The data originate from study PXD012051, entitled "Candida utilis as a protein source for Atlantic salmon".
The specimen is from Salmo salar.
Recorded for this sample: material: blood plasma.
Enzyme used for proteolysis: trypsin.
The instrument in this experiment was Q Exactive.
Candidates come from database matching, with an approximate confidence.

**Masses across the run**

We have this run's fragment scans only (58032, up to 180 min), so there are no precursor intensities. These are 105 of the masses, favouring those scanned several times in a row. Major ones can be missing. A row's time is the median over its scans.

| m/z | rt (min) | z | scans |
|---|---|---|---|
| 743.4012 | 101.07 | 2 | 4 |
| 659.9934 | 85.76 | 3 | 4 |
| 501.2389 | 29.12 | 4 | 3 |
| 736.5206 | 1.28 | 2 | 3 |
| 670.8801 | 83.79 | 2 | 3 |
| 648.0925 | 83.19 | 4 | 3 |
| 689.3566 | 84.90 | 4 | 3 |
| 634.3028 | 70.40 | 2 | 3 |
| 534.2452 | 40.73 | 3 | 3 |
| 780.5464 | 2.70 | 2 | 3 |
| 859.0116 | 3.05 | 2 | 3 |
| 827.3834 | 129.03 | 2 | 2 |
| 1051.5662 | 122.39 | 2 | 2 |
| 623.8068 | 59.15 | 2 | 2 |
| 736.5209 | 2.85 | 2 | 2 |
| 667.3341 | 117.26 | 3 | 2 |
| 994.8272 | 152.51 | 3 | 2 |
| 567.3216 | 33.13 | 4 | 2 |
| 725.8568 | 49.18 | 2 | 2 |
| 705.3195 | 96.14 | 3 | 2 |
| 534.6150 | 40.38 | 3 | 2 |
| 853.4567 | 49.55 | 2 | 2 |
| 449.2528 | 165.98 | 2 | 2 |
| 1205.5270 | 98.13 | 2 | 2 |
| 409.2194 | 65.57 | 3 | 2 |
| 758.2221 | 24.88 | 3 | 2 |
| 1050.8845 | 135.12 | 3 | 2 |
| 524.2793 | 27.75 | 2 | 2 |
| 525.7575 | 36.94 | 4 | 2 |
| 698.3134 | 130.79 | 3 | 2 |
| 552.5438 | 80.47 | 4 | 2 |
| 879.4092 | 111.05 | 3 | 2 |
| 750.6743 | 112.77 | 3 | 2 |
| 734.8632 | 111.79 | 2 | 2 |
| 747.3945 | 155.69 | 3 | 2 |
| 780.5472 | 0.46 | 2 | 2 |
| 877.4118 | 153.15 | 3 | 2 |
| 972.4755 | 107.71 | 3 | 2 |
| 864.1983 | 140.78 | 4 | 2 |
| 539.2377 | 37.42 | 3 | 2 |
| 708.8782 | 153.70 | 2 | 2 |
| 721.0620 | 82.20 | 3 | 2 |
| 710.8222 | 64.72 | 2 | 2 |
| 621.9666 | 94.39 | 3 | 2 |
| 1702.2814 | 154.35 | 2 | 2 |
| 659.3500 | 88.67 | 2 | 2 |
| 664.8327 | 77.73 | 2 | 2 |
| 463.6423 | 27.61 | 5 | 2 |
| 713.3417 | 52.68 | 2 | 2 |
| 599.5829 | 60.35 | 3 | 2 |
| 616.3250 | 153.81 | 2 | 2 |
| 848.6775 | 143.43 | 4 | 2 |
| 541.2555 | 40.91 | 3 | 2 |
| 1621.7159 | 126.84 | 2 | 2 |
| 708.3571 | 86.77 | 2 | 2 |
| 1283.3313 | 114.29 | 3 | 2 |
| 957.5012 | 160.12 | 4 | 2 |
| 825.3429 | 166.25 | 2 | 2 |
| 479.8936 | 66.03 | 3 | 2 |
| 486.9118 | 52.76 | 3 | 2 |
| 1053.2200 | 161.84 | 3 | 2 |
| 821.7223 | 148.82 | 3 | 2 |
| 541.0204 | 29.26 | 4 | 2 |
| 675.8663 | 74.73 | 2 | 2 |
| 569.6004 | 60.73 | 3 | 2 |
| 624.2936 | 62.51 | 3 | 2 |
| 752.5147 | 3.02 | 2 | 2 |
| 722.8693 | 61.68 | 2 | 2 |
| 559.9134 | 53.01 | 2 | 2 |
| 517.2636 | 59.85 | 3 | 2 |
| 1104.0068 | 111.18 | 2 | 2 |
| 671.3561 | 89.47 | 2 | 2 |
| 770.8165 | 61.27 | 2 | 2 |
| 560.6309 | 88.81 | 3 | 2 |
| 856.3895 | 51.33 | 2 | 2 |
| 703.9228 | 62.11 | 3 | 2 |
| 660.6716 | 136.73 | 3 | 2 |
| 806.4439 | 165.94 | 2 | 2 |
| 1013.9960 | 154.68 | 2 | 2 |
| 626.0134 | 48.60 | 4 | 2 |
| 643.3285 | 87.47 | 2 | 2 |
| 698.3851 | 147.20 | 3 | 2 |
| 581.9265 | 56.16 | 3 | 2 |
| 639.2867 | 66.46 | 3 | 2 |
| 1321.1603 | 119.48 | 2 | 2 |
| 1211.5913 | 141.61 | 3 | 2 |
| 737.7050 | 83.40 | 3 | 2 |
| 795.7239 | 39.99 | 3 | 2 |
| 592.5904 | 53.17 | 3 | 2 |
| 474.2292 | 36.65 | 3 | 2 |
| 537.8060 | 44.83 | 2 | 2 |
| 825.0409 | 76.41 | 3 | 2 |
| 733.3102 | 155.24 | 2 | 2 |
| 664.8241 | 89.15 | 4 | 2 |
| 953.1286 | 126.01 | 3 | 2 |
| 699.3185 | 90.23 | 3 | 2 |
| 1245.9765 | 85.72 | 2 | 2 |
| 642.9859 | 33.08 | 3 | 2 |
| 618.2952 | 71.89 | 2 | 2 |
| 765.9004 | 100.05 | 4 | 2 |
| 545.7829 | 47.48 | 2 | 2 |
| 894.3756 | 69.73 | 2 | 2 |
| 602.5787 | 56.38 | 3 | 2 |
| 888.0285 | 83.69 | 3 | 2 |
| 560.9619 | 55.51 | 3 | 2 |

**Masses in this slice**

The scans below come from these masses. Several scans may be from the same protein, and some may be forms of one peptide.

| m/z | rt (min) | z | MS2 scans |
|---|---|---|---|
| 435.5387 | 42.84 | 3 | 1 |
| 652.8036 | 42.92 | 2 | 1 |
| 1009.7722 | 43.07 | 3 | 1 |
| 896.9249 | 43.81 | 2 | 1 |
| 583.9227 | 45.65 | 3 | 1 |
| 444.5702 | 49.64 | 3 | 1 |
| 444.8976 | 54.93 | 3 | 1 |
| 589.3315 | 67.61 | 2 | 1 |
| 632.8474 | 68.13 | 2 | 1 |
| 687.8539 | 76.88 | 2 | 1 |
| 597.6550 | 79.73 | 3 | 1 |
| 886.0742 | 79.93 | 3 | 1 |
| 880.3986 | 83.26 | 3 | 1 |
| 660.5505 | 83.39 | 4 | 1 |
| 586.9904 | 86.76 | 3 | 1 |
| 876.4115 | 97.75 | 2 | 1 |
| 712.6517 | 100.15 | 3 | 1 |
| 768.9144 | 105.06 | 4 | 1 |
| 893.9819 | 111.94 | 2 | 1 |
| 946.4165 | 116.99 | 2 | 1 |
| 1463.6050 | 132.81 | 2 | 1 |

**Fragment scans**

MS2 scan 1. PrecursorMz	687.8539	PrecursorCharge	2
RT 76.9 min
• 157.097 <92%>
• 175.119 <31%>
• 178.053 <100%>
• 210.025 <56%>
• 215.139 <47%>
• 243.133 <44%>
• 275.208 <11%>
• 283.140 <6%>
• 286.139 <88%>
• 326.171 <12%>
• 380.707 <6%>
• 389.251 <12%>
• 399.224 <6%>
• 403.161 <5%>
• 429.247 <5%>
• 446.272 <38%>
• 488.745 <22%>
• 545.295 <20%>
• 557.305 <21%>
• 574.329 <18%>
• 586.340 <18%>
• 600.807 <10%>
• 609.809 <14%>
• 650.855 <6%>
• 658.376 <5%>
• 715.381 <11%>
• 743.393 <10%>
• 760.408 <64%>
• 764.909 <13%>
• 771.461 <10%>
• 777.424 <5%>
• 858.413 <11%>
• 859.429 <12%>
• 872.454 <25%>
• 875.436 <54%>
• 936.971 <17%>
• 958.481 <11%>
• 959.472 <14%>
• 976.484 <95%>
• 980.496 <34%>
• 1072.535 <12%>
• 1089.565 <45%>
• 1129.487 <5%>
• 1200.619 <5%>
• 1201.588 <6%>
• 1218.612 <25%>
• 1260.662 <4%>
First choice: [Carbamyl]-IELTDWQGNKK (fairly high)
Source protein: Fibrinogen gamma chain (fgg, A0A1S3RF10)
Ions assigned:
157.097,b(1)
215.139,int. LT
243.133,int. EL
275.208,y(2)
286.139,b(2)
380.707,y(6)^2
389.251,y(3)
399.224,b(3)
403.161,int. TDW
429.247,y(4)-NH3
446.272,y(4)
488.745,y(8)^2
557.305,y(5)-NH3
574.329,y(5)
600.807,y(10)-H2O^2
609.809,y(10)^2
760.408,y(6)
858.413,y(7)-NH3
875.436,y(7)
958.481,y(8)-H2O
976.484,y(8)
1072.535,y(9)-NH3
1089.565,y(9)
1201.588,y(10)-NH3
1218.612,y(10)

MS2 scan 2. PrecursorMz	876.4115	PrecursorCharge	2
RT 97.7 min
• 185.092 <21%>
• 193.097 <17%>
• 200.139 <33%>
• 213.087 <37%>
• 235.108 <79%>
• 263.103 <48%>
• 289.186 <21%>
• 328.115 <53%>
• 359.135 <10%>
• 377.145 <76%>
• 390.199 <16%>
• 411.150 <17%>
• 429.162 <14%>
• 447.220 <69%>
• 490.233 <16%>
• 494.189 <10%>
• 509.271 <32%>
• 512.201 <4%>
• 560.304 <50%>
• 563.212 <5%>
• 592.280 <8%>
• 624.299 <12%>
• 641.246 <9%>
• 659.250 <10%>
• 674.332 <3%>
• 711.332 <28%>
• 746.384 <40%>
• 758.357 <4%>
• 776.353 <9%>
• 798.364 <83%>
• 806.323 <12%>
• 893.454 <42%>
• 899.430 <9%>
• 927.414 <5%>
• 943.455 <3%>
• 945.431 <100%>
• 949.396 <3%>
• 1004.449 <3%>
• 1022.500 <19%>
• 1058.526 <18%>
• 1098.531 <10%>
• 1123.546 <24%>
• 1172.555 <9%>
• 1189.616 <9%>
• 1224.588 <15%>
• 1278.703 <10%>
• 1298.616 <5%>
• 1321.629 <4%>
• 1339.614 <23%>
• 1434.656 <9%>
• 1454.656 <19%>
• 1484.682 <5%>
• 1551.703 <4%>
First choice: LSPDDTTEFWLGNEK (high)
Source protein: Fibrinogen gamma chain (fgg, A0A1S3RF10)
Ions assigned:
328.115,int. PDD
390.199,y(3)
429.162,int. PDDT
447.220,y(4)
560.304,y(5)
659.250,int. PDDTTE
746.384,y(6)
776.353,y(13)^2
893.454,y(7)
1022.500,y(8)
1123.546,y(9)
1224.588,y(10)
1339.614,y(11)
1454.656,y(12)
1551.703,y(13)

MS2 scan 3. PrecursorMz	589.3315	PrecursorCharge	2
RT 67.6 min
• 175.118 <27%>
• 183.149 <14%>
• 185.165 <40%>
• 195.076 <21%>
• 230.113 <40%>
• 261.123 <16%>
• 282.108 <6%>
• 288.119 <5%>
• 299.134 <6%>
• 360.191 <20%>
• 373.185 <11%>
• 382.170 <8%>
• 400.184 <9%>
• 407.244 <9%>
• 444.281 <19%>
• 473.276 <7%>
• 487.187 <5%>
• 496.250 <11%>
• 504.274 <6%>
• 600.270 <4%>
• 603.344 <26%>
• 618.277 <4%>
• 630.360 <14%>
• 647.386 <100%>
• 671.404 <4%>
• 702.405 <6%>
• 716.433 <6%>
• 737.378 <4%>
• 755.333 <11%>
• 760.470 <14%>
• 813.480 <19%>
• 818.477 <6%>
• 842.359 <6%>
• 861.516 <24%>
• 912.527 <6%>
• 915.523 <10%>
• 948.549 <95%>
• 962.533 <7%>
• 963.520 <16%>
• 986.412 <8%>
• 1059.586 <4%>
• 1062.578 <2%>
First choice: TQSTIPYVLR (high)
Source protein: Fibrinogen gamma chain (fgg, A0A1S3RF10)
Ions assigned:
175.118,y(1)
230.113,b(2)
261.123,int. PY
299.134,b(3)-H2O
360.191,int. PYV
400.184,b(4)-H2O
473.276,int. IPYV
630.360,y(5)-NH3
647.386,y(5)
760.470,y(6)
861.516,y(7)
948.549,y(8)
1059.586,y(9)-NH3

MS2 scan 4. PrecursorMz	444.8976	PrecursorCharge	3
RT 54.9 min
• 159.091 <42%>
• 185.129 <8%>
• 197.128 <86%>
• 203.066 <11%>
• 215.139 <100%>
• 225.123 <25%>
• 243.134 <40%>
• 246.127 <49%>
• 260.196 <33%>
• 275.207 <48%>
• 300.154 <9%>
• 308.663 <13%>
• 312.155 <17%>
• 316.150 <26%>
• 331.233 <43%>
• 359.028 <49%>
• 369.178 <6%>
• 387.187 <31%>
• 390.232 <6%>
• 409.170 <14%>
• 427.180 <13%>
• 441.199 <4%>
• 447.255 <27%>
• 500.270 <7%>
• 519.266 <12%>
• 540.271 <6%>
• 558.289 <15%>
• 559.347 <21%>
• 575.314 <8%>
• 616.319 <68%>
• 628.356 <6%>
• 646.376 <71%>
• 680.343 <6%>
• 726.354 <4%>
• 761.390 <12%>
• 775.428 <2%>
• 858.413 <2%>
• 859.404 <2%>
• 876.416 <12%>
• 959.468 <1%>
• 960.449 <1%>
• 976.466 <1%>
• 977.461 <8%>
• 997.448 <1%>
First choice: IELTDWQGN[Deamidated]KK (high)
Source protein: Fibrinogen gamma chain (fgg, A0A1S3RF10)
Ions assigned:
159.091,immonium W
215.139,a(2)
225.123,b(2)-H2O
243.134,b(2)
275.207,y(2)
390.232,y(3)
447.255,y(4)
558.289,y(5)-NH3
575.314,y(5)
761.390,y(6)
858.413,y(7)-H2O
876.416,y(7)
959.468,y(8)-H2O
960.449,y(8)-NH3
977.461,y(8)

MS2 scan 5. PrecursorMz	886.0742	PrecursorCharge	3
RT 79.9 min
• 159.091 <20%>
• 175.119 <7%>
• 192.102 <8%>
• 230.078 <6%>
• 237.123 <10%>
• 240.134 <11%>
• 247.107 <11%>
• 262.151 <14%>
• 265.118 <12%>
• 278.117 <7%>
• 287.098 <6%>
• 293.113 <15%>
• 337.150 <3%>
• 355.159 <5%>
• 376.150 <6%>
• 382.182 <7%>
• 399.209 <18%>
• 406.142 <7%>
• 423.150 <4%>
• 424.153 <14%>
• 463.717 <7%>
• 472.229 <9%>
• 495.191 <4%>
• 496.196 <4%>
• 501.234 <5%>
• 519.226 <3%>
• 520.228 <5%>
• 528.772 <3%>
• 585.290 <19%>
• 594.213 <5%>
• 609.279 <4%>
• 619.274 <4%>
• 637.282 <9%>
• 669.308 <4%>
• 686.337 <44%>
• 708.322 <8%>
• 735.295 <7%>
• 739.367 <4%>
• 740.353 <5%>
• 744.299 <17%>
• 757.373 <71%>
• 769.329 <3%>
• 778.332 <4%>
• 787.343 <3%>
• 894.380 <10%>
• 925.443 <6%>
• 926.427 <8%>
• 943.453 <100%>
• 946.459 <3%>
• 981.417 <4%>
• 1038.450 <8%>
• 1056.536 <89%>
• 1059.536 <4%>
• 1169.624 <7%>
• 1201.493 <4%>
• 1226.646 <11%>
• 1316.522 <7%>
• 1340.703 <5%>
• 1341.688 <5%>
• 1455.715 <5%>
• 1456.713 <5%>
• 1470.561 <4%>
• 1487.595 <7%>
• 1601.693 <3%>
First choice: YTEKDAGESGYDNGIIWATWHSR (high)
Source protein: Fibrinogen gamma chain (fgg, A0A1S3RF10)
Ions assigned:
159.091,immonium W
175.119,y(1)
230.078,int. DN
237.123,a(2)
247.107,b(2)-H2O
262.151,y(2)
265.118,b(2)
287.098,int. DNG
376.150,b(3)-H2O
382.182,y(3)-NH3
399.209,y(3)
423.150,int. SGYD
463.717,y(7)-NH3^2
472.229,y(7)^2
528.772,y(8)^2
585.290,y(4)
619.274,b(5)-H2O
637.282,b(5)
669.308,y(5)-NH3
686.337,y(5)
708.322,b(6)
735.295,b(14)-H2O^2
739.367,y(6)-H2O
740.353,y(6)-NH3
744.299,b(14)^2
757.373,y(6)
894.380,b(8)
925.443,y(7)-H2O
926.427,y(7)-NH3
943.453,y(7)
981.417,b(9)
1056.536,y(8)
1169.624,y(9)
1201.493,b(11)
1226.646,y(10)
1316.522,b(12)
1455.715,y(12)
1456.713,y(12) iso1
1470.561,b(14)-NH3
1487.595,b(14)

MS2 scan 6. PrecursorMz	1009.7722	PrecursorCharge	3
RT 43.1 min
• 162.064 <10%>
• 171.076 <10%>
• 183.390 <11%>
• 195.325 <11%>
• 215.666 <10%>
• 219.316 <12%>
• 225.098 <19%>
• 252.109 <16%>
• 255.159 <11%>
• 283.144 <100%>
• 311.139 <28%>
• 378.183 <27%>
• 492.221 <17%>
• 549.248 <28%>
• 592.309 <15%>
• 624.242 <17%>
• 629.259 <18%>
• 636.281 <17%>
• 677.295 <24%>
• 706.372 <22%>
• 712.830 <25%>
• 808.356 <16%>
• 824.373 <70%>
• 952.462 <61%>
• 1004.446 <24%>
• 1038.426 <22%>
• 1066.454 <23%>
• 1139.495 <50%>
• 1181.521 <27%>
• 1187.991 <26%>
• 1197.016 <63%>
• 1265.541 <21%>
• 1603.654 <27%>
First choice: FYTSHNGMQFSTSDKDNDKFQGNC[Carbamidomethyl]AK (fairly high)
Source protein: Fibrinogen gamma chain (fgg, A0A1S3RF10)
Ions assigned:
225.098,int. SH
252.109,int. HN
283.144,a(2)
311.139,b(2)
378.183,y(3)
492.221,y(4)
549.248,y(5)
636.281,b(5)
677.295,y(6)
712.830,y(12)^2
824.373,y(7)
952.462,y(8)
1038.426,b(18)^2
1066.454,b(9)
1139.495,y(20)^2
1181.521,y(10)
1187.991,y(21)-NH3^2
1603.654,b(14)

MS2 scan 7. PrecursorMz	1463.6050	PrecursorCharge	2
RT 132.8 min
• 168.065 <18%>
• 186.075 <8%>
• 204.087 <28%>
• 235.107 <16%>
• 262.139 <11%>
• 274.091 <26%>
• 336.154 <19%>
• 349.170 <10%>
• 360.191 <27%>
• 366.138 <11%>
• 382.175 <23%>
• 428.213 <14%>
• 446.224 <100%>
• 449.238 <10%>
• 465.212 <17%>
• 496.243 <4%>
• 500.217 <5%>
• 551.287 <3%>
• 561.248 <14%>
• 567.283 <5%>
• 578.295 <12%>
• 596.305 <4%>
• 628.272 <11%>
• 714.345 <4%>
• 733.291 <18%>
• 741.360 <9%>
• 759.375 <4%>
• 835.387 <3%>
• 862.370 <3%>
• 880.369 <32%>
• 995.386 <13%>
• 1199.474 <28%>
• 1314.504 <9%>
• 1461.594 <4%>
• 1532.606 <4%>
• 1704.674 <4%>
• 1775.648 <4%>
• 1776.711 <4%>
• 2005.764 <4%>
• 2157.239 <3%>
First choice: LTYAFYYGGDAGDAFDGFDFGDDPSDK (high)
Source protein: Fibrinogen gamma chain (fgg, A0A1S3RF10)
Ions assigned:
235.107,int. YA
262.139,y(2)
336.154,int. TYA
349.170,y(3)
360.191,b(3)-H2O
382.175,int. YAF
428.213,y(4)-H2O
446.224,y(4)
449.238,b(4)
561.248,y(5)
578.295,b(5)-H2O
596.305,b(5)
733.291,y(7)
741.360,b(6)-H2O
759.375,b(6)
880.369,y(8)
995.386,y(9)
1199.474,y(11)
1314.504,y(12)
1461.594,y(13)
1532.606,y(14)
1704.674,y(16)

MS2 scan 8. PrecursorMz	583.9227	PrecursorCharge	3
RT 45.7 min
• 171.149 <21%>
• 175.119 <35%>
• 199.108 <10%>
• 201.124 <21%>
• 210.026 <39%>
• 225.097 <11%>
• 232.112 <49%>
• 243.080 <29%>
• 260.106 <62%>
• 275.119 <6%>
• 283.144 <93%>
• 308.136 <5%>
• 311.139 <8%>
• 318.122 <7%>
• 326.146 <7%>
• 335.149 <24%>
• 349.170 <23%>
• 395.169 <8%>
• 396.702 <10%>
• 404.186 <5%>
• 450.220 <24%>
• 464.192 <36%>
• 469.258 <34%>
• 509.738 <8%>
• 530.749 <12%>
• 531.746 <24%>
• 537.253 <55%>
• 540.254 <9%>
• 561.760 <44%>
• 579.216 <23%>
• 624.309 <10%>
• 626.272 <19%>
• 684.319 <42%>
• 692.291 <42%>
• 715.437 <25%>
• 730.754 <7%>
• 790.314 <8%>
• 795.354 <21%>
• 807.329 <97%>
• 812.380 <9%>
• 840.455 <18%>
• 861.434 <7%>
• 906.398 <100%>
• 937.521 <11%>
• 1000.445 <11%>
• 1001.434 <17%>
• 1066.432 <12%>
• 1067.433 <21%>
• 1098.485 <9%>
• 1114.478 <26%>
First choice: FYTSHNGMQFSTSDK (high)
Source protein: Fibrinogen gamma chain (fgg, A0A1S3RF10)
Ions assigned:
283.144,a(2)
308.136,int. TSH-H2O
311.139,b(2)
326.146,int. TSH
349.170,y(3)
395.169,b(7)-H2O^2
450.220,y(4)
464.192,int. GMQF
537.253,y(5)
626.272,y(11)^2
684.319,y(6)
692.291,b(12)-H2O^2
790.314,b(7)-NH3
795.354,y(7)-NH3
807.329,b(7)
812.380,y(7)
1000.445,y(9)
1066.432,b(9)
1114.478,y(10)

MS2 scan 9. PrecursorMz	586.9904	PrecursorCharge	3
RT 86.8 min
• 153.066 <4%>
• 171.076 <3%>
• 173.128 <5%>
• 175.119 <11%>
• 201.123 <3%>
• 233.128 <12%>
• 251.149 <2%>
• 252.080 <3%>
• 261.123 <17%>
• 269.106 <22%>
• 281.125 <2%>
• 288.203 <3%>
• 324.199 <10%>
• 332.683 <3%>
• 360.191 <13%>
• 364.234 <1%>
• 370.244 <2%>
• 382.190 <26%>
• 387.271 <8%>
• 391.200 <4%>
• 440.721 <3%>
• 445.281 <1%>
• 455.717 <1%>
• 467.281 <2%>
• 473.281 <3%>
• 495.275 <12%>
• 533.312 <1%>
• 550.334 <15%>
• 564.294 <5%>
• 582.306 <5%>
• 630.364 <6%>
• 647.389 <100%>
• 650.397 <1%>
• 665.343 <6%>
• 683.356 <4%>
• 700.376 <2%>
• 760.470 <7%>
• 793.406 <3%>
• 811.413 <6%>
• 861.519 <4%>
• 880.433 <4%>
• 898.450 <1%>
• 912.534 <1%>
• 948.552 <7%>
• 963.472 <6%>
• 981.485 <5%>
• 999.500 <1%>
Relative to scan 3, the neutral mass is about 581.30 Da heavier. The peaks in common include that scan's y(1), y(5), y(6), y(7) and y(8). Moved by the same mass: that scan's b(2) to 811.413 (b(7) here).
First choice: MHLLSTQSTIPYVLR (high)
Source protein: Fibrinogen gamma chain (fgg, A0A1S3RF10)
Ions assigned:
173.128,int. LS-CO
175.119,y(1)
201.123,int. LS
233.128,int. PY-CO
251.149,int. HL
261.123,int. PY
269.106,b(2)
288.203,y(2)
324.199,y(5)^2
360.191,int. PYV
364.234,int. HLL
370.244,y(3)-NH3
382.190,b(3)
387.271,y(3)
440.721,b(8)-H2O^2
467.281,a(4)
495.275,b(4)
533.312,y(4)-NH3
550.334,y(4)
564.294,b(5)-H2O
582.306,b(5)
630.364,y(5)-NH3
647.389,y(5)
665.343,b(6)-H2O
683.356,b(6)
760.470,y(6)
793.406,b(7)-H2O
811.413,b(7)
861.519,y(7)
880.433,b(8)-H2O
898.450,b(8)
948.552,y(8)
981.485,b(9)-H2O
999.500,b(9)

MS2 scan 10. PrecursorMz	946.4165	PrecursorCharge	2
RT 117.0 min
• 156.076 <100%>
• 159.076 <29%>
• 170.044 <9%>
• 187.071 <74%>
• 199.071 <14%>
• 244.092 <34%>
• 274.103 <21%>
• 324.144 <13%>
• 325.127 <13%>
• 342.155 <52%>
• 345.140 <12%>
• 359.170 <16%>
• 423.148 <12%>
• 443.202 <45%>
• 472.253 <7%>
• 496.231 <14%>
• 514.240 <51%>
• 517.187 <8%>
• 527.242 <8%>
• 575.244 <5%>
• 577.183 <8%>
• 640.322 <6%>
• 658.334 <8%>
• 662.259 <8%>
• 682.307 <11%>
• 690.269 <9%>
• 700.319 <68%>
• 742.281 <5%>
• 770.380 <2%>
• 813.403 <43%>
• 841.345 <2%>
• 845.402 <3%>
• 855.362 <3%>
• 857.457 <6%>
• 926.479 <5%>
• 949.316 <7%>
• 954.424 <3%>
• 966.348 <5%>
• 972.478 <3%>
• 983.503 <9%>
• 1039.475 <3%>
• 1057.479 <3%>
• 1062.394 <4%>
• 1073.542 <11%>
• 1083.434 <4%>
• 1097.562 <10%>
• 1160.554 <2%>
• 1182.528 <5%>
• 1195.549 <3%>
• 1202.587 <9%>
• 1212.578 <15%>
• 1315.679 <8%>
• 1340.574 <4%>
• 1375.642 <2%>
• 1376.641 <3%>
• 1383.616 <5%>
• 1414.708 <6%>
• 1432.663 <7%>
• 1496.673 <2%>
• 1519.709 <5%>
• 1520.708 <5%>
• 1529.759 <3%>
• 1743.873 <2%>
First choice: DAGESGYDNGIIWATWH (high)
Source protein: Fibrinogen gamma chain (fgg, A0A1S3RF10)
Ions assigned:
156.076,y(1)
159.076,a(2)
187.071,b(2)
244.092,b(3)
274.103,int. GES
324.144,y(2)-H2O
342.155,y(2)
345.140,int. AGES
359.170,int. WAT
423.148,int. SGYD
443.202,y(3)
472.253,int. IWAT
496.231,y(4)-H2O
514.240,y(4)
517.187,b(6)
682.307,y(5)-H2O
700.319,y(5)
813.403,y(6)
926.479,y(7)
949.316,b(10)-NH3
966.348,b(10)
983.503,y(8)
1062.394,b(11)-NH3
1195.549,y(10)-NH3
1212.578,y(10)
1375.642,y(11)
1376.641,y(11) iso1
1432.663,y(12)

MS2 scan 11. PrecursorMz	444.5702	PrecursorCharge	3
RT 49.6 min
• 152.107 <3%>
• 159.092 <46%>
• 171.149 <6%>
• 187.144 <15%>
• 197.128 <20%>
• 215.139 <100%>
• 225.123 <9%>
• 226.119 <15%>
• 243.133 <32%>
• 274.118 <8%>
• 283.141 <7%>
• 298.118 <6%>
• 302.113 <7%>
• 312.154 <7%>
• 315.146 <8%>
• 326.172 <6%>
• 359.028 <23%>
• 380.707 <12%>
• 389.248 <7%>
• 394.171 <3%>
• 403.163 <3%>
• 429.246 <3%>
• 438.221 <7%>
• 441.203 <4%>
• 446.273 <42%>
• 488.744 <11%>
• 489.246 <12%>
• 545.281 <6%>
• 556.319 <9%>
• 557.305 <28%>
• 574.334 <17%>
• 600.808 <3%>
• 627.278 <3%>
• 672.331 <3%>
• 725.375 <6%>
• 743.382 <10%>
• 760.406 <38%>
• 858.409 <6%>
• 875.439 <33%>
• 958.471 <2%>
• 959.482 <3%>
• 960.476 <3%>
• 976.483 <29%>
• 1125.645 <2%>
Relative to scan 4, this peptide measures about 0.98 Da lighter. Recurring here: scan 4's b(2). Moved by the same mass: that scan's y(3) to 389.248, y(4) to 446.273, y(5) to 574.334, y(6) to 760.406, y(7) to 875.439.
First choice: IELTDWQGNKK (high)
Source protein: Fibrinogen gamma chain (fgg, A0A1S3RF10)
Ions assigned:
159.092,immonium W
215.139,a(2)
225.123,b(2)-H2O
243.133,b(2)
274.118,int. DW-CO
302.113,int. DW
315.146,int. WQ
380.707,y(6)^2
389.248,y(3)
403.163,int. TDW
429.246,y(4)-NH3
438.221,y(7)^2
446.273,y(4)
488.744,y(8)^2
489.246,y(8)^2 iso1
545.281,y(9)^2
557.305,y(5)-NH3
574.334,y(5)
600.808,y(10)-H2O^2
743.382,y(6)-NH3
760.406,y(6)
858.409,y(7)-NH3
875.439,y(7)
958.471,y(8)-H2O
959.482,y(8)-H2O iso1
976.483,y(8)

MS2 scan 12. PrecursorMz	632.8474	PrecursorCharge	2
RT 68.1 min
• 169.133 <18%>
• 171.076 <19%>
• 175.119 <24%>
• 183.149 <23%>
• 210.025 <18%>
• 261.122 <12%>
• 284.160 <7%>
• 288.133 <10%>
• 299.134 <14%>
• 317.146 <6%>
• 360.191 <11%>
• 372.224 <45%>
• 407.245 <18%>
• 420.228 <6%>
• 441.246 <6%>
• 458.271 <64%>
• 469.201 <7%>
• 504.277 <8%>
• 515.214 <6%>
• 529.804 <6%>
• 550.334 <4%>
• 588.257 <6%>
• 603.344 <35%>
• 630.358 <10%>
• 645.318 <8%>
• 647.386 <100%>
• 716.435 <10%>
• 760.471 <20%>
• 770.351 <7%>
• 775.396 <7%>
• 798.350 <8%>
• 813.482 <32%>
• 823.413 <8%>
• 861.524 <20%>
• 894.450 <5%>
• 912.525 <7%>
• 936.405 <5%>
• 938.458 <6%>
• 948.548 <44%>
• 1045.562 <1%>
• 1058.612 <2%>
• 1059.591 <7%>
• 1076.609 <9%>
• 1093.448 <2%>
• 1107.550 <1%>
Relative to scan 3, the neutral mass is about 87.03 Da heavier. Recurring here: that scan's y(1), y(5), y(6), y(7) and y(8). Moved by the same mass: scan 3's b(2) to 317.146 (b(3) here).
First choice: STQSTIPYVLR (high)
Source protein: Fibrinogen gamma chain (fgg, A0A1S3RF10)
Ions assigned:
171.076,b(2)-H2O
175.119,y(1)
261.122,int. PY
299.134,b(3)-H2O
317.146,b(3)
360.191,int. PYV
372.224,y(6)-NH3^2
529.804,y(9)-H2O^2
550.334,y(4)
630.358,y(5)-NH3
647.386,y(5)
760.471,y(6)
861.524,y(7)
948.548,y(8)
1059.591,y(9)-NH3
1076.609,y(9)

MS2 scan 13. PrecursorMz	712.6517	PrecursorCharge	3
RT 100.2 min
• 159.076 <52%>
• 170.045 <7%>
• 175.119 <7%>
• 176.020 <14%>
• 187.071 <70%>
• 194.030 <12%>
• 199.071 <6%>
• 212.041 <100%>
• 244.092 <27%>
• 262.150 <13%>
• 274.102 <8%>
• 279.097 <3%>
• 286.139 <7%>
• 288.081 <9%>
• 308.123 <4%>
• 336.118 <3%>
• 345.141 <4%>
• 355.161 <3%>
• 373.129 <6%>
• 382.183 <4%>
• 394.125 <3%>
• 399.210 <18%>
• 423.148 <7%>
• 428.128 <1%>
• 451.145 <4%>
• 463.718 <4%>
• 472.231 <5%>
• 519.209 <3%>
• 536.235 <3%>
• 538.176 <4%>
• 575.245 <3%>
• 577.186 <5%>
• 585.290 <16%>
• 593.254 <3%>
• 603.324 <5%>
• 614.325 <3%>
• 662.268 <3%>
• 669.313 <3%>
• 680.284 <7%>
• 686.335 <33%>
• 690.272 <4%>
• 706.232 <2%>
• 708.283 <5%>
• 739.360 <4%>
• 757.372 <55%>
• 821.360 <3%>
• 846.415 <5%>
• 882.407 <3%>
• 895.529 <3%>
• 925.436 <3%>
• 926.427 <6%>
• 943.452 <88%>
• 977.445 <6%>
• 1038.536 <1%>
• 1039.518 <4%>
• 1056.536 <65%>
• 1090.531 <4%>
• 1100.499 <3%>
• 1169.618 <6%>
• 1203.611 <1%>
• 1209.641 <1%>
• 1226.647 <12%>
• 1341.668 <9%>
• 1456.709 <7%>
Compared with scan 5, the neutral mass is about 520.27 Da lighter. Shared peaks include scan 5's y(4), y(5), y(6), y(7), y(7)^2, y(8), y(9) and y(10).
First choice: DAGESGYDN[Deamidated]GIIWATWHSR (high)
Source protein: Fibrinogen gamma chain (fgg, A0A1S3RF10)
Ions assigned:
159.076,a(2)
175.119,y(1)
187.071,b(2)
244.092,b(3)
262.150,y(2)
274.102,int. GES
279.097,int. YD
286.139,int. N[Deamidated]GI
288.081,int. DN[Deamidated]G
308.123,int. SGY
336.118,int. GYD
345.141,int. AGES
382.183,y(3)-NH3
394.125,int. YDN[Deamidated]
399.210,y(3)
423.148,int. SGYD
451.145,int. GYDN[Deamidated]
463.718,y(7)-NH3^2
472.231,y(7)^2
585.290,y(4)
669.313,y(5)-NH3
686.335,y(5)
739.360,y(6)-H2O
757.372,y(6)
882.407,y(15)^2
925.436,y(7)-H2O
926.427,y(7)-NH3
943.452,y(7)
1039.518,y(8)-NH3
1056.536,y(8)
1169.618,y(9)
1226.647,y(10)
1341.668,y(11)

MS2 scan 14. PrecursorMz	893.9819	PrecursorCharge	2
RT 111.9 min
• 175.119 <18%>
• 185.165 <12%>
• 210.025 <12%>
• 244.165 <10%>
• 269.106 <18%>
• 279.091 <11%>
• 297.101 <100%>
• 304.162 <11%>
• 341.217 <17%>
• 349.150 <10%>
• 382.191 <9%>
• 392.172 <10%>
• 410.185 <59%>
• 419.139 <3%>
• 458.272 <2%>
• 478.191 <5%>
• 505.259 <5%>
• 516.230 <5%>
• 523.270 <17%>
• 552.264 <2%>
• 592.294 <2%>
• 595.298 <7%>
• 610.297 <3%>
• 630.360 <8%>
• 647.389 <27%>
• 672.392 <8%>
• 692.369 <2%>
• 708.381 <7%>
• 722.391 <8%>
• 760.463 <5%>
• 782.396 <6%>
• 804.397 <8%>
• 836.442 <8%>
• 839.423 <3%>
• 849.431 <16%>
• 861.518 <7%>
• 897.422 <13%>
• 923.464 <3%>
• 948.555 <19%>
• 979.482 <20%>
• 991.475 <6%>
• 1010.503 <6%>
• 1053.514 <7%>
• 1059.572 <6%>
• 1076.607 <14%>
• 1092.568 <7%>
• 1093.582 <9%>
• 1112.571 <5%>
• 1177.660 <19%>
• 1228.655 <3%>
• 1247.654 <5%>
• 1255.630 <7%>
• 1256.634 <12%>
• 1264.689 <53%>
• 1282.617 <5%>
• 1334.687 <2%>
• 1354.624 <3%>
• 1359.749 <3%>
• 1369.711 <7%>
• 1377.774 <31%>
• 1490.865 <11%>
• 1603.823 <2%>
Relative to scan 9, the neutral mass is about 28.00 Da heavier. The peaks in common include scan 9's y(1), y(5), y(6), y(7) and y(8). Moved by the same mass: scan 9's b(2) to 297.101, b(3) to 410.185, b(4) to 523.270, b(5) to 610.297.
First choice: [Formyl]-MHLLSTQSTIPYVLR (fairly high)
Source protein: Fibrinogen gamma chain (fgg, A0A1S3RF10)
Ions assigned:
175.119,y(1)
269.106,a(2)
279.091,b(2)-H2O
297.101,b(2)
382.191,a(3)
392.172,b(3)-H2O
410.185,b(3)
505.259,b(4)-H2O
523.270,b(4)
592.294,b(5)-H2O
610.297,b(5)
630.360,y(5)-NH3
647.389,y(5)
760.463,y(6)
861.518,y(7)
948.555,y(8)
1059.572,y(9)-NH3
1076.607,y(9)
1177.660,y(10)
1247.654,y(11)-NH3
1264.689,y(11)
1359.749,y(12)-H2O
1377.774,y(12)
1490.865,y(13)

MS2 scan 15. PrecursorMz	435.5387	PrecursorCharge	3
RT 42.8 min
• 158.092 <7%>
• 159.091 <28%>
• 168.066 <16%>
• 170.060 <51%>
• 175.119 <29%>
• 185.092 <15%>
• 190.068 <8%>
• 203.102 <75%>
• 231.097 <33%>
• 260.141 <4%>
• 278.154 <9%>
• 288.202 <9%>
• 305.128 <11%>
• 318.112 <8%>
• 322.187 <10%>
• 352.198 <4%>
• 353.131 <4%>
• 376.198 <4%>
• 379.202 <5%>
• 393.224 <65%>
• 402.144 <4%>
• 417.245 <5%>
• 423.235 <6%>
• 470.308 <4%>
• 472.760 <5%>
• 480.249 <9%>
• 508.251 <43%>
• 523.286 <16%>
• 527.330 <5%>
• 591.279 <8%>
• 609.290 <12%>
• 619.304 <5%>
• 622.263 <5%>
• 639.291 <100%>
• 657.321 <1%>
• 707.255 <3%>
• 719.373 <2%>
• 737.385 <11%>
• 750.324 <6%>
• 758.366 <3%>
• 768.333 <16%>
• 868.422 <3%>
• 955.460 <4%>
First choice: WYSMKETTMK (fairly high)
Source protein: Fibrinogen gamma chain (fgg, A0A1S3RF10)
Ions assigned:
159.091,immonium W
260.141,y(2)-H2O
278.154,y(2)
379.202,y(3)
480.249,y(4)
591.279,y(5)-H2O
609.290,y(5)
719.373,y(6)-H2O
737.385,y(6)
868.422,y(7)
955.460,y(8)

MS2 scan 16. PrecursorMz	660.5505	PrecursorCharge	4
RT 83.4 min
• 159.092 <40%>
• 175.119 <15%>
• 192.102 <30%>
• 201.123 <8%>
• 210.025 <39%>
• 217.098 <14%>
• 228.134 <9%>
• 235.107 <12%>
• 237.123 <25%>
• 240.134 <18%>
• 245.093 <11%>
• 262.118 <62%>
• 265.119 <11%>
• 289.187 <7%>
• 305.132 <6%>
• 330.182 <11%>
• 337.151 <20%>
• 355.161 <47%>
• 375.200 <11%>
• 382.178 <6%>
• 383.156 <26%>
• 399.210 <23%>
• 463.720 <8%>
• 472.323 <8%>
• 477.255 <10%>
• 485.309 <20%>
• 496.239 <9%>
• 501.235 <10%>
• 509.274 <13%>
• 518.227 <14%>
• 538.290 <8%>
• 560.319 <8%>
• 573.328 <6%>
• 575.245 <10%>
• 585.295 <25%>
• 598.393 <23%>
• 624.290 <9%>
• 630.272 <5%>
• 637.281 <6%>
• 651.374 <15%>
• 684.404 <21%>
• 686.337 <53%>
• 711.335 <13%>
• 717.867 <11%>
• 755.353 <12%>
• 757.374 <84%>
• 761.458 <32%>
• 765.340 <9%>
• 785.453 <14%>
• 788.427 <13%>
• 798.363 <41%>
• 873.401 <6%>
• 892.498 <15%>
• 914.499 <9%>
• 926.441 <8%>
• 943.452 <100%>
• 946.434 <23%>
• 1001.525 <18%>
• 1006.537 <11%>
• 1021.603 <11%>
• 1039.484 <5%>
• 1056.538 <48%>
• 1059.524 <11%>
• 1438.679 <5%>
Compared with scan 5, the neutral mass is about 17.03 Da lighter. Shared peaks include scan 5's b(5), y(1), y(3), y(4), y(5), y(6), y(7) and y(8). Shifted by that mass: that scan's y(12) to 1438.679.
First choice: YTEKDAGESGYDN[Ammonia-loss]GIIWATWHSR (medium)
Source protein: Fibrinogen gamma chain (fgg, A0A1S3RF10), if the peptide is right
Ions assigned:
159.092,immonium W
175.119,y(1)
237.123,a(2)
265.119,b(2)
383.156,int. DN[Ammonia-loss]GI
399.210,y(3)
463.720,y(7)-NH3^2
585.295,y(4)
637.281,b(5)
686.337,y(5)
711.335,y(12)-NH3^2
757.374,y(6)
765.340,b(7)
873.401,y(15)^2
943.452,y(7)
1056.538,y(8)
1438.679,y(12)

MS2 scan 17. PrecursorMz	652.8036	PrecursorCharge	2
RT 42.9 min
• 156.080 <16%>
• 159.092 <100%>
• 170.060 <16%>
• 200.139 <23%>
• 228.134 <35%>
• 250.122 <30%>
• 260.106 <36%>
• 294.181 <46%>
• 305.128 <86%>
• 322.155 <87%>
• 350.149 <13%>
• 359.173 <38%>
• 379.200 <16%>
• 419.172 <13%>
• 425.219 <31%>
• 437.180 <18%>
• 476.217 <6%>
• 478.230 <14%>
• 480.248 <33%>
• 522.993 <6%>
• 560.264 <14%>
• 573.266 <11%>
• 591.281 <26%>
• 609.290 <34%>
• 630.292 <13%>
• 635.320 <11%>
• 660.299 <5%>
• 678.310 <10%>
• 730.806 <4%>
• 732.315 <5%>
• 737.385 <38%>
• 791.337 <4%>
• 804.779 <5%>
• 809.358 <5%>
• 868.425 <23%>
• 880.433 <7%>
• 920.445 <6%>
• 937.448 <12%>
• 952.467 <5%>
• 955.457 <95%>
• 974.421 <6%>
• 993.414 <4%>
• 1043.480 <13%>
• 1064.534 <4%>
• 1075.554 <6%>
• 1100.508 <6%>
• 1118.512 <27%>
The same neutral mass as scan 15, at another charge and at about the same time. Shared peaks include that scan's y(3), y(4), y(5), y(6), y(7) and y(8).
First choice: WYSMKETTMK (high)
Source protein: Fibrinogen gamma chain (fgg, A0A1S3RF10)
Ions assigned:
159.092,immonium W
322.155,a(2)
350.149,b(2)
379.200,y(3)
419.172,b(3)-H2O
437.180,b(3)
476.217,int. SMKE
478.230,y(8)^2
480.248,y(4)
591.281,y(5)-H2O
609.290,y(5)
678.310,b(5)-H2O
737.385,y(6)
868.425,y(7)
937.448,y(8)-H2O
955.457,y(8)
1100.508,y(9)-H2O
1118.512,y(9)

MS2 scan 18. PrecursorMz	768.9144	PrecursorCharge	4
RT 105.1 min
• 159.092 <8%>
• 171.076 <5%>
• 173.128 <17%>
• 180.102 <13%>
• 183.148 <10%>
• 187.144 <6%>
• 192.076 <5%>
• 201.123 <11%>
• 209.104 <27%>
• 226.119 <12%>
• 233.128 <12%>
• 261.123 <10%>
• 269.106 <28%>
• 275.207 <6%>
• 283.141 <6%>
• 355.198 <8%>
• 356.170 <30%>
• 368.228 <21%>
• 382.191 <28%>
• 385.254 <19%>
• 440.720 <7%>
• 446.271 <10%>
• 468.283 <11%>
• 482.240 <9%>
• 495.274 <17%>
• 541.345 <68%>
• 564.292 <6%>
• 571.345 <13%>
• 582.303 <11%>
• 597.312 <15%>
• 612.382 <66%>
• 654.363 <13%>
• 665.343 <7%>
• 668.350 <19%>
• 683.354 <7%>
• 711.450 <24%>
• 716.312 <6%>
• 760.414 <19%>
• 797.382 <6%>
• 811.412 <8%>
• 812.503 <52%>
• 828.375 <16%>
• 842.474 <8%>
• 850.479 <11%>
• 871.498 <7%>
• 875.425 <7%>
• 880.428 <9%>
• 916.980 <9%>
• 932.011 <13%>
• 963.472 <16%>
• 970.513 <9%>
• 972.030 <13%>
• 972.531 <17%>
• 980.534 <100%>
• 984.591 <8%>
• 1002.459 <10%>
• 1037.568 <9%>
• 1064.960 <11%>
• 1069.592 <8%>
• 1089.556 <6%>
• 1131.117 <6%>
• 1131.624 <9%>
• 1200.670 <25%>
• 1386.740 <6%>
First choice: MHLLSTQSTIPYVLRIELTDWQGNKK isolated at M+1 (high)
Source protein: Fibrinogen gamma chain (fgg, A0A1S3RF10)
Ions assigned:
159.092,immonium W
269.106,b(2)
275.207,y(2)
382.191,b(3)
440.720,b(8)-H2O^2
446.271,y(4)
495.274,b(4)
564.292,b(5)-H2O
582.303,b(5)
665.343,b(6)-H2O
683.354,b(6)
760.414,y(6)
811.412,b(7)
850.479,y(14)^2
875.425,y(7)
880.428,b(8)-H2O
932.011,y(15)^2
972.030,y(16)-NH3^2
972.531,y(16)-NH3^2 iso1
980.534,y(16)^2
1089.556,y(9)
1131.117,y(19)^2
1131.624,y(19)^2 iso1

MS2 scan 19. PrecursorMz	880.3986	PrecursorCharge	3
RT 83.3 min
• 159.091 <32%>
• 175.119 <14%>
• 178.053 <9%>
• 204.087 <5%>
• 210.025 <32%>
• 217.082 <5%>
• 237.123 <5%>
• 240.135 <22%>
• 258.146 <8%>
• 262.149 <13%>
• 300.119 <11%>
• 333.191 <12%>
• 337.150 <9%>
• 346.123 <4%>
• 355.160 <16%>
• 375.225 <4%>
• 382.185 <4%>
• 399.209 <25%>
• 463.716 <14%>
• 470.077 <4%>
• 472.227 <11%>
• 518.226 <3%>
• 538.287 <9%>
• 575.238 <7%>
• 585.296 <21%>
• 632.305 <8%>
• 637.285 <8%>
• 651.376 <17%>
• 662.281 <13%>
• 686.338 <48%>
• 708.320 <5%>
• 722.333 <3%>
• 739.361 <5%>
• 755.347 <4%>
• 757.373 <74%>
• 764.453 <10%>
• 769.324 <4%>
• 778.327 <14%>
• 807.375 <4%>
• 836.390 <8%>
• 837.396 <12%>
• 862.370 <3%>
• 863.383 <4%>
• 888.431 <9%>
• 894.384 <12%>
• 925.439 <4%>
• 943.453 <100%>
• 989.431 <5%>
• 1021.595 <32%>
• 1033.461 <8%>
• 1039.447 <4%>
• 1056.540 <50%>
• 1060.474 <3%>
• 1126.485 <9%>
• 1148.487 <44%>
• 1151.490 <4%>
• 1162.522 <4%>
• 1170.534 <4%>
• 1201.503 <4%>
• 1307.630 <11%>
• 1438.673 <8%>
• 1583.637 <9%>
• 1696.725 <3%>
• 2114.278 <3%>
Against scan 5, the neutral mass is about 17.03 Da lighter. Shared peaks include that scan's y(2), y(3), y(4), y(5), y(6), y(7), y(7)^2 and y(8). Moved by the same mass: that scan's y(12) to 1438.673.
First choice: YTEKDAGESGYDN[Ammonia-loss]GIIWATWHSR (medium)
Source protein: Fibrinogen gamma chain (fgg, A0A1S3RF10), if the peptide is right
Ions assigned:
159.091,immonium W
175.119,y(1)
217.082,int. ES
237.123,a(2)
240.135,int. EK-H2O
258.146,int. EK
262.149,y(2)
382.185,y(3)-NH3
399.209,y(3)
463.716,y(7)-NH3^2
472.227,y(7)^2
585.296,y(4)
637.285,b(5)
686.338,y(5)
708.320,b(6)
739.361,y(6)-H2O
757.373,y(6)
894.384,b(8)
925.439,y(7)-H2O
943.453,y(7)
1056.540,y(8)
1201.503,b(11)
1438.673,y(12)
1583.637,b(15)
1696.725,b(16)

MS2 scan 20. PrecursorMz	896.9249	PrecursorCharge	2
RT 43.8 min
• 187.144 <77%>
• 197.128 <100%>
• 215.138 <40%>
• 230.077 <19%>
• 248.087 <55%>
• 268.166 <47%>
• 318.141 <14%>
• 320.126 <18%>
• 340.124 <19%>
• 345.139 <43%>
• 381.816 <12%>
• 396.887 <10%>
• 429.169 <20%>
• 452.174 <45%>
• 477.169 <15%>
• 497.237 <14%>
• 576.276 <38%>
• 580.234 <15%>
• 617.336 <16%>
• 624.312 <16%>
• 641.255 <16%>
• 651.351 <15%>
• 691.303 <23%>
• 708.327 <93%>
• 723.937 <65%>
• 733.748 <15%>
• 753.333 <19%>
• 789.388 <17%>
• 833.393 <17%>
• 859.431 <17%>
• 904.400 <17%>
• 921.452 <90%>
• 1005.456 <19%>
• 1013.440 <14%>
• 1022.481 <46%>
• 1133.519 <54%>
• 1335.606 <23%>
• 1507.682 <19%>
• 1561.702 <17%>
First choice: ITAGDGQQTGGVKQFGDN (high)
Source protein: Fibrinogen gamma chain (fgg, A0A1S3RF10)
Ions assigned:
187.144,a(2)
197.128,b(2)-H2O
215.138,b(2)
230.077,y(2)-H2O
248.087,y(2)
268.166,b(3)-H2O
345.139,int. TAGD
429.169,int. DGQQ
452.174,y(4)
497.237,b(6)-H2O
580.234,y(5)
691.303,y(6)-NH3
708.327,y(6)
789.388,y(7)-H2O
904.400,y(9)-NH3
921.452,y(9)
1005.456,y(10)-NH3
1022.481,y(10)
1133.519,y(11)-NH3
1335.606,y(13)
1507.682,y(15)
1561.702,y(16)-NH3

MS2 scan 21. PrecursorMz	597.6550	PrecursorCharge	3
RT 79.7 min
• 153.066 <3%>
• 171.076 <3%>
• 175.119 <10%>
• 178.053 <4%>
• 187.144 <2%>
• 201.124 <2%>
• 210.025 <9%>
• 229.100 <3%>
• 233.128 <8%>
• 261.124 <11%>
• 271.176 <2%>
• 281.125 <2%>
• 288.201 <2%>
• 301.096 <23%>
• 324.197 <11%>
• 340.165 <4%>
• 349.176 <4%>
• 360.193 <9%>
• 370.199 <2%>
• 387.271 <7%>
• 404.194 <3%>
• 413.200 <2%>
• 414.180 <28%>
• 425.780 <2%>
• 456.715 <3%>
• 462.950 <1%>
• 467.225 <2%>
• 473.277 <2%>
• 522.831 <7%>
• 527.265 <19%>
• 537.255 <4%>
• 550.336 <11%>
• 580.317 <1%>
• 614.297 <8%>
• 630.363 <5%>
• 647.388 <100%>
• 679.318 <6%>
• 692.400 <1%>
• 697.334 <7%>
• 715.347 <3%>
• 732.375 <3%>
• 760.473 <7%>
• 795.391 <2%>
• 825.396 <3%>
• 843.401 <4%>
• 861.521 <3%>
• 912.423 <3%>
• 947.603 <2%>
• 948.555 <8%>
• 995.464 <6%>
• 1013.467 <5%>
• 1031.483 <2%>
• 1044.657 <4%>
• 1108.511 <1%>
Compared with scan 9, the neutral mass is about 31.99 Da heavier. Shared peaks include that scan's y(2), y(3), y(4), y(5), y(5)^2, y(6), y(7) and y(8). Moved by the same mass: scan 9's b(2) to 301.096, b(3) to 414.180, b(4) to 527.265, b(5) to 614.297, b(6) to 715.347.
First choice: M[Oxidation]H[Oxidation]LLSTQSTIPYVLR (fairly high)
Source protein: Fibrinogen gamma chain (fgg, A0A1S3RF10)
Ions assigned:
175.119,y(1)
201.124,int. LS
233.128,int. PY-CO
261.124,int. PY
271.176,y(2)-NH3
288.201,y(2)
301.096,b(2)
324.197,y(5)^2
360.193,int. PYV
387.271,y(3)
413.200,b(7)-H2O^2
414.180,b(3)
456.715,b(8)-H2O^2
473.277,int. IPYV
527.265,b(4)
550.336,y(4)
614.297,b(5)
630.363,y(5)-NH3
647.388,y(5)
697.334,b(6)-H2O
715.347,b(6)
760.473,y(6)
825.396,b(7)-H2O
843.401,b(7)
861.521,y(7)
912.423,b(8)-H2O
948.555,y(8)
1013.467,b(9)-H2O
1031.483,b(9)

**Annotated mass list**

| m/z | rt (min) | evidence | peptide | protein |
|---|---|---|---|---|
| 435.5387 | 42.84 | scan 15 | WYSMKETTMK | fgg |
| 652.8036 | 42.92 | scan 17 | WYSMKETTMK | fgg |
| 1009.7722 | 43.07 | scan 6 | FYTSHNGMQFSTSDKDNDKFQGNC[Carbamidomethyl]AK | fgg |
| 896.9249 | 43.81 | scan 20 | ITAGDGQQTGGVKQFGDN | fgg |
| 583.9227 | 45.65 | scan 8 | FYTSHNGMQFSTSDK | fgg |
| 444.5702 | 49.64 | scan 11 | IELTDWQGNKK | fgg |
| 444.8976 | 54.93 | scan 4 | IELTDWQGN[Deamidated]KK | fgg |
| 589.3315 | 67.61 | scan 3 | TQSTIPYVLR | fgg |
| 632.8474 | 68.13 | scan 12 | STQSTIPYVLR | fgg |
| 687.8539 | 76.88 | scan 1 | [Carbamyl]-IELTDWQGNKK | fgg |
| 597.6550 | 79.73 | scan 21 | M[Oxidation]H[Oxidation]LLSTQSTIPYVLR | fgg |
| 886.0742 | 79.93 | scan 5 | YTEKDAGESGYDNGIIWATWHSR | fgg |
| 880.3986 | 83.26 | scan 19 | YTEKDAGESGYDN[Ammonia-loss]GIIWATWHSR (uncertain) | fgg, if the peptide is right |
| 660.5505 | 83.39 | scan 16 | YTEKDAGESGYDN[Ammonia-loss]GIIWATWHSR (uncertain) | fgg, if the peptide is right |
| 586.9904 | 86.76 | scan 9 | MHLLSTQSTIPYVLR | fgg |
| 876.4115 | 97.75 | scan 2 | LSPDDTTEFWLGNEK | fgg |
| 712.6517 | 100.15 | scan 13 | DAGESGYDN[Deamidated]GIIWATWHSR | fgg |
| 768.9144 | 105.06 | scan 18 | MHLLSTQSTIPYVLRIELTDWQGNKK isolated at M+1 | fgg |
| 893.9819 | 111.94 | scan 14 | [Formyl]-MHLLSTQSTIPYVLR | fgg |
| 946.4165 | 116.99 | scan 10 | DAGESGYDNGIIWATWH | fgg |
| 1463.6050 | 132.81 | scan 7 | LTYAFYYGGDAGDAFDGFDFGDDPSDK | fgg |

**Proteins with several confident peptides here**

- Scans 1, 2, 3, 4, 5, 6, 7, 8, 9, 10, 11, 12, 13, 14, 15, 17, 18, 20 and 21: 14 peptides of Fibrinogen gamma chain (fgg, A0A1S3RF10). These scans cover residues 237-277, 295-347, 373-405 and 412-429 of its 429 residues. Scans 16 and 19 may belong here too.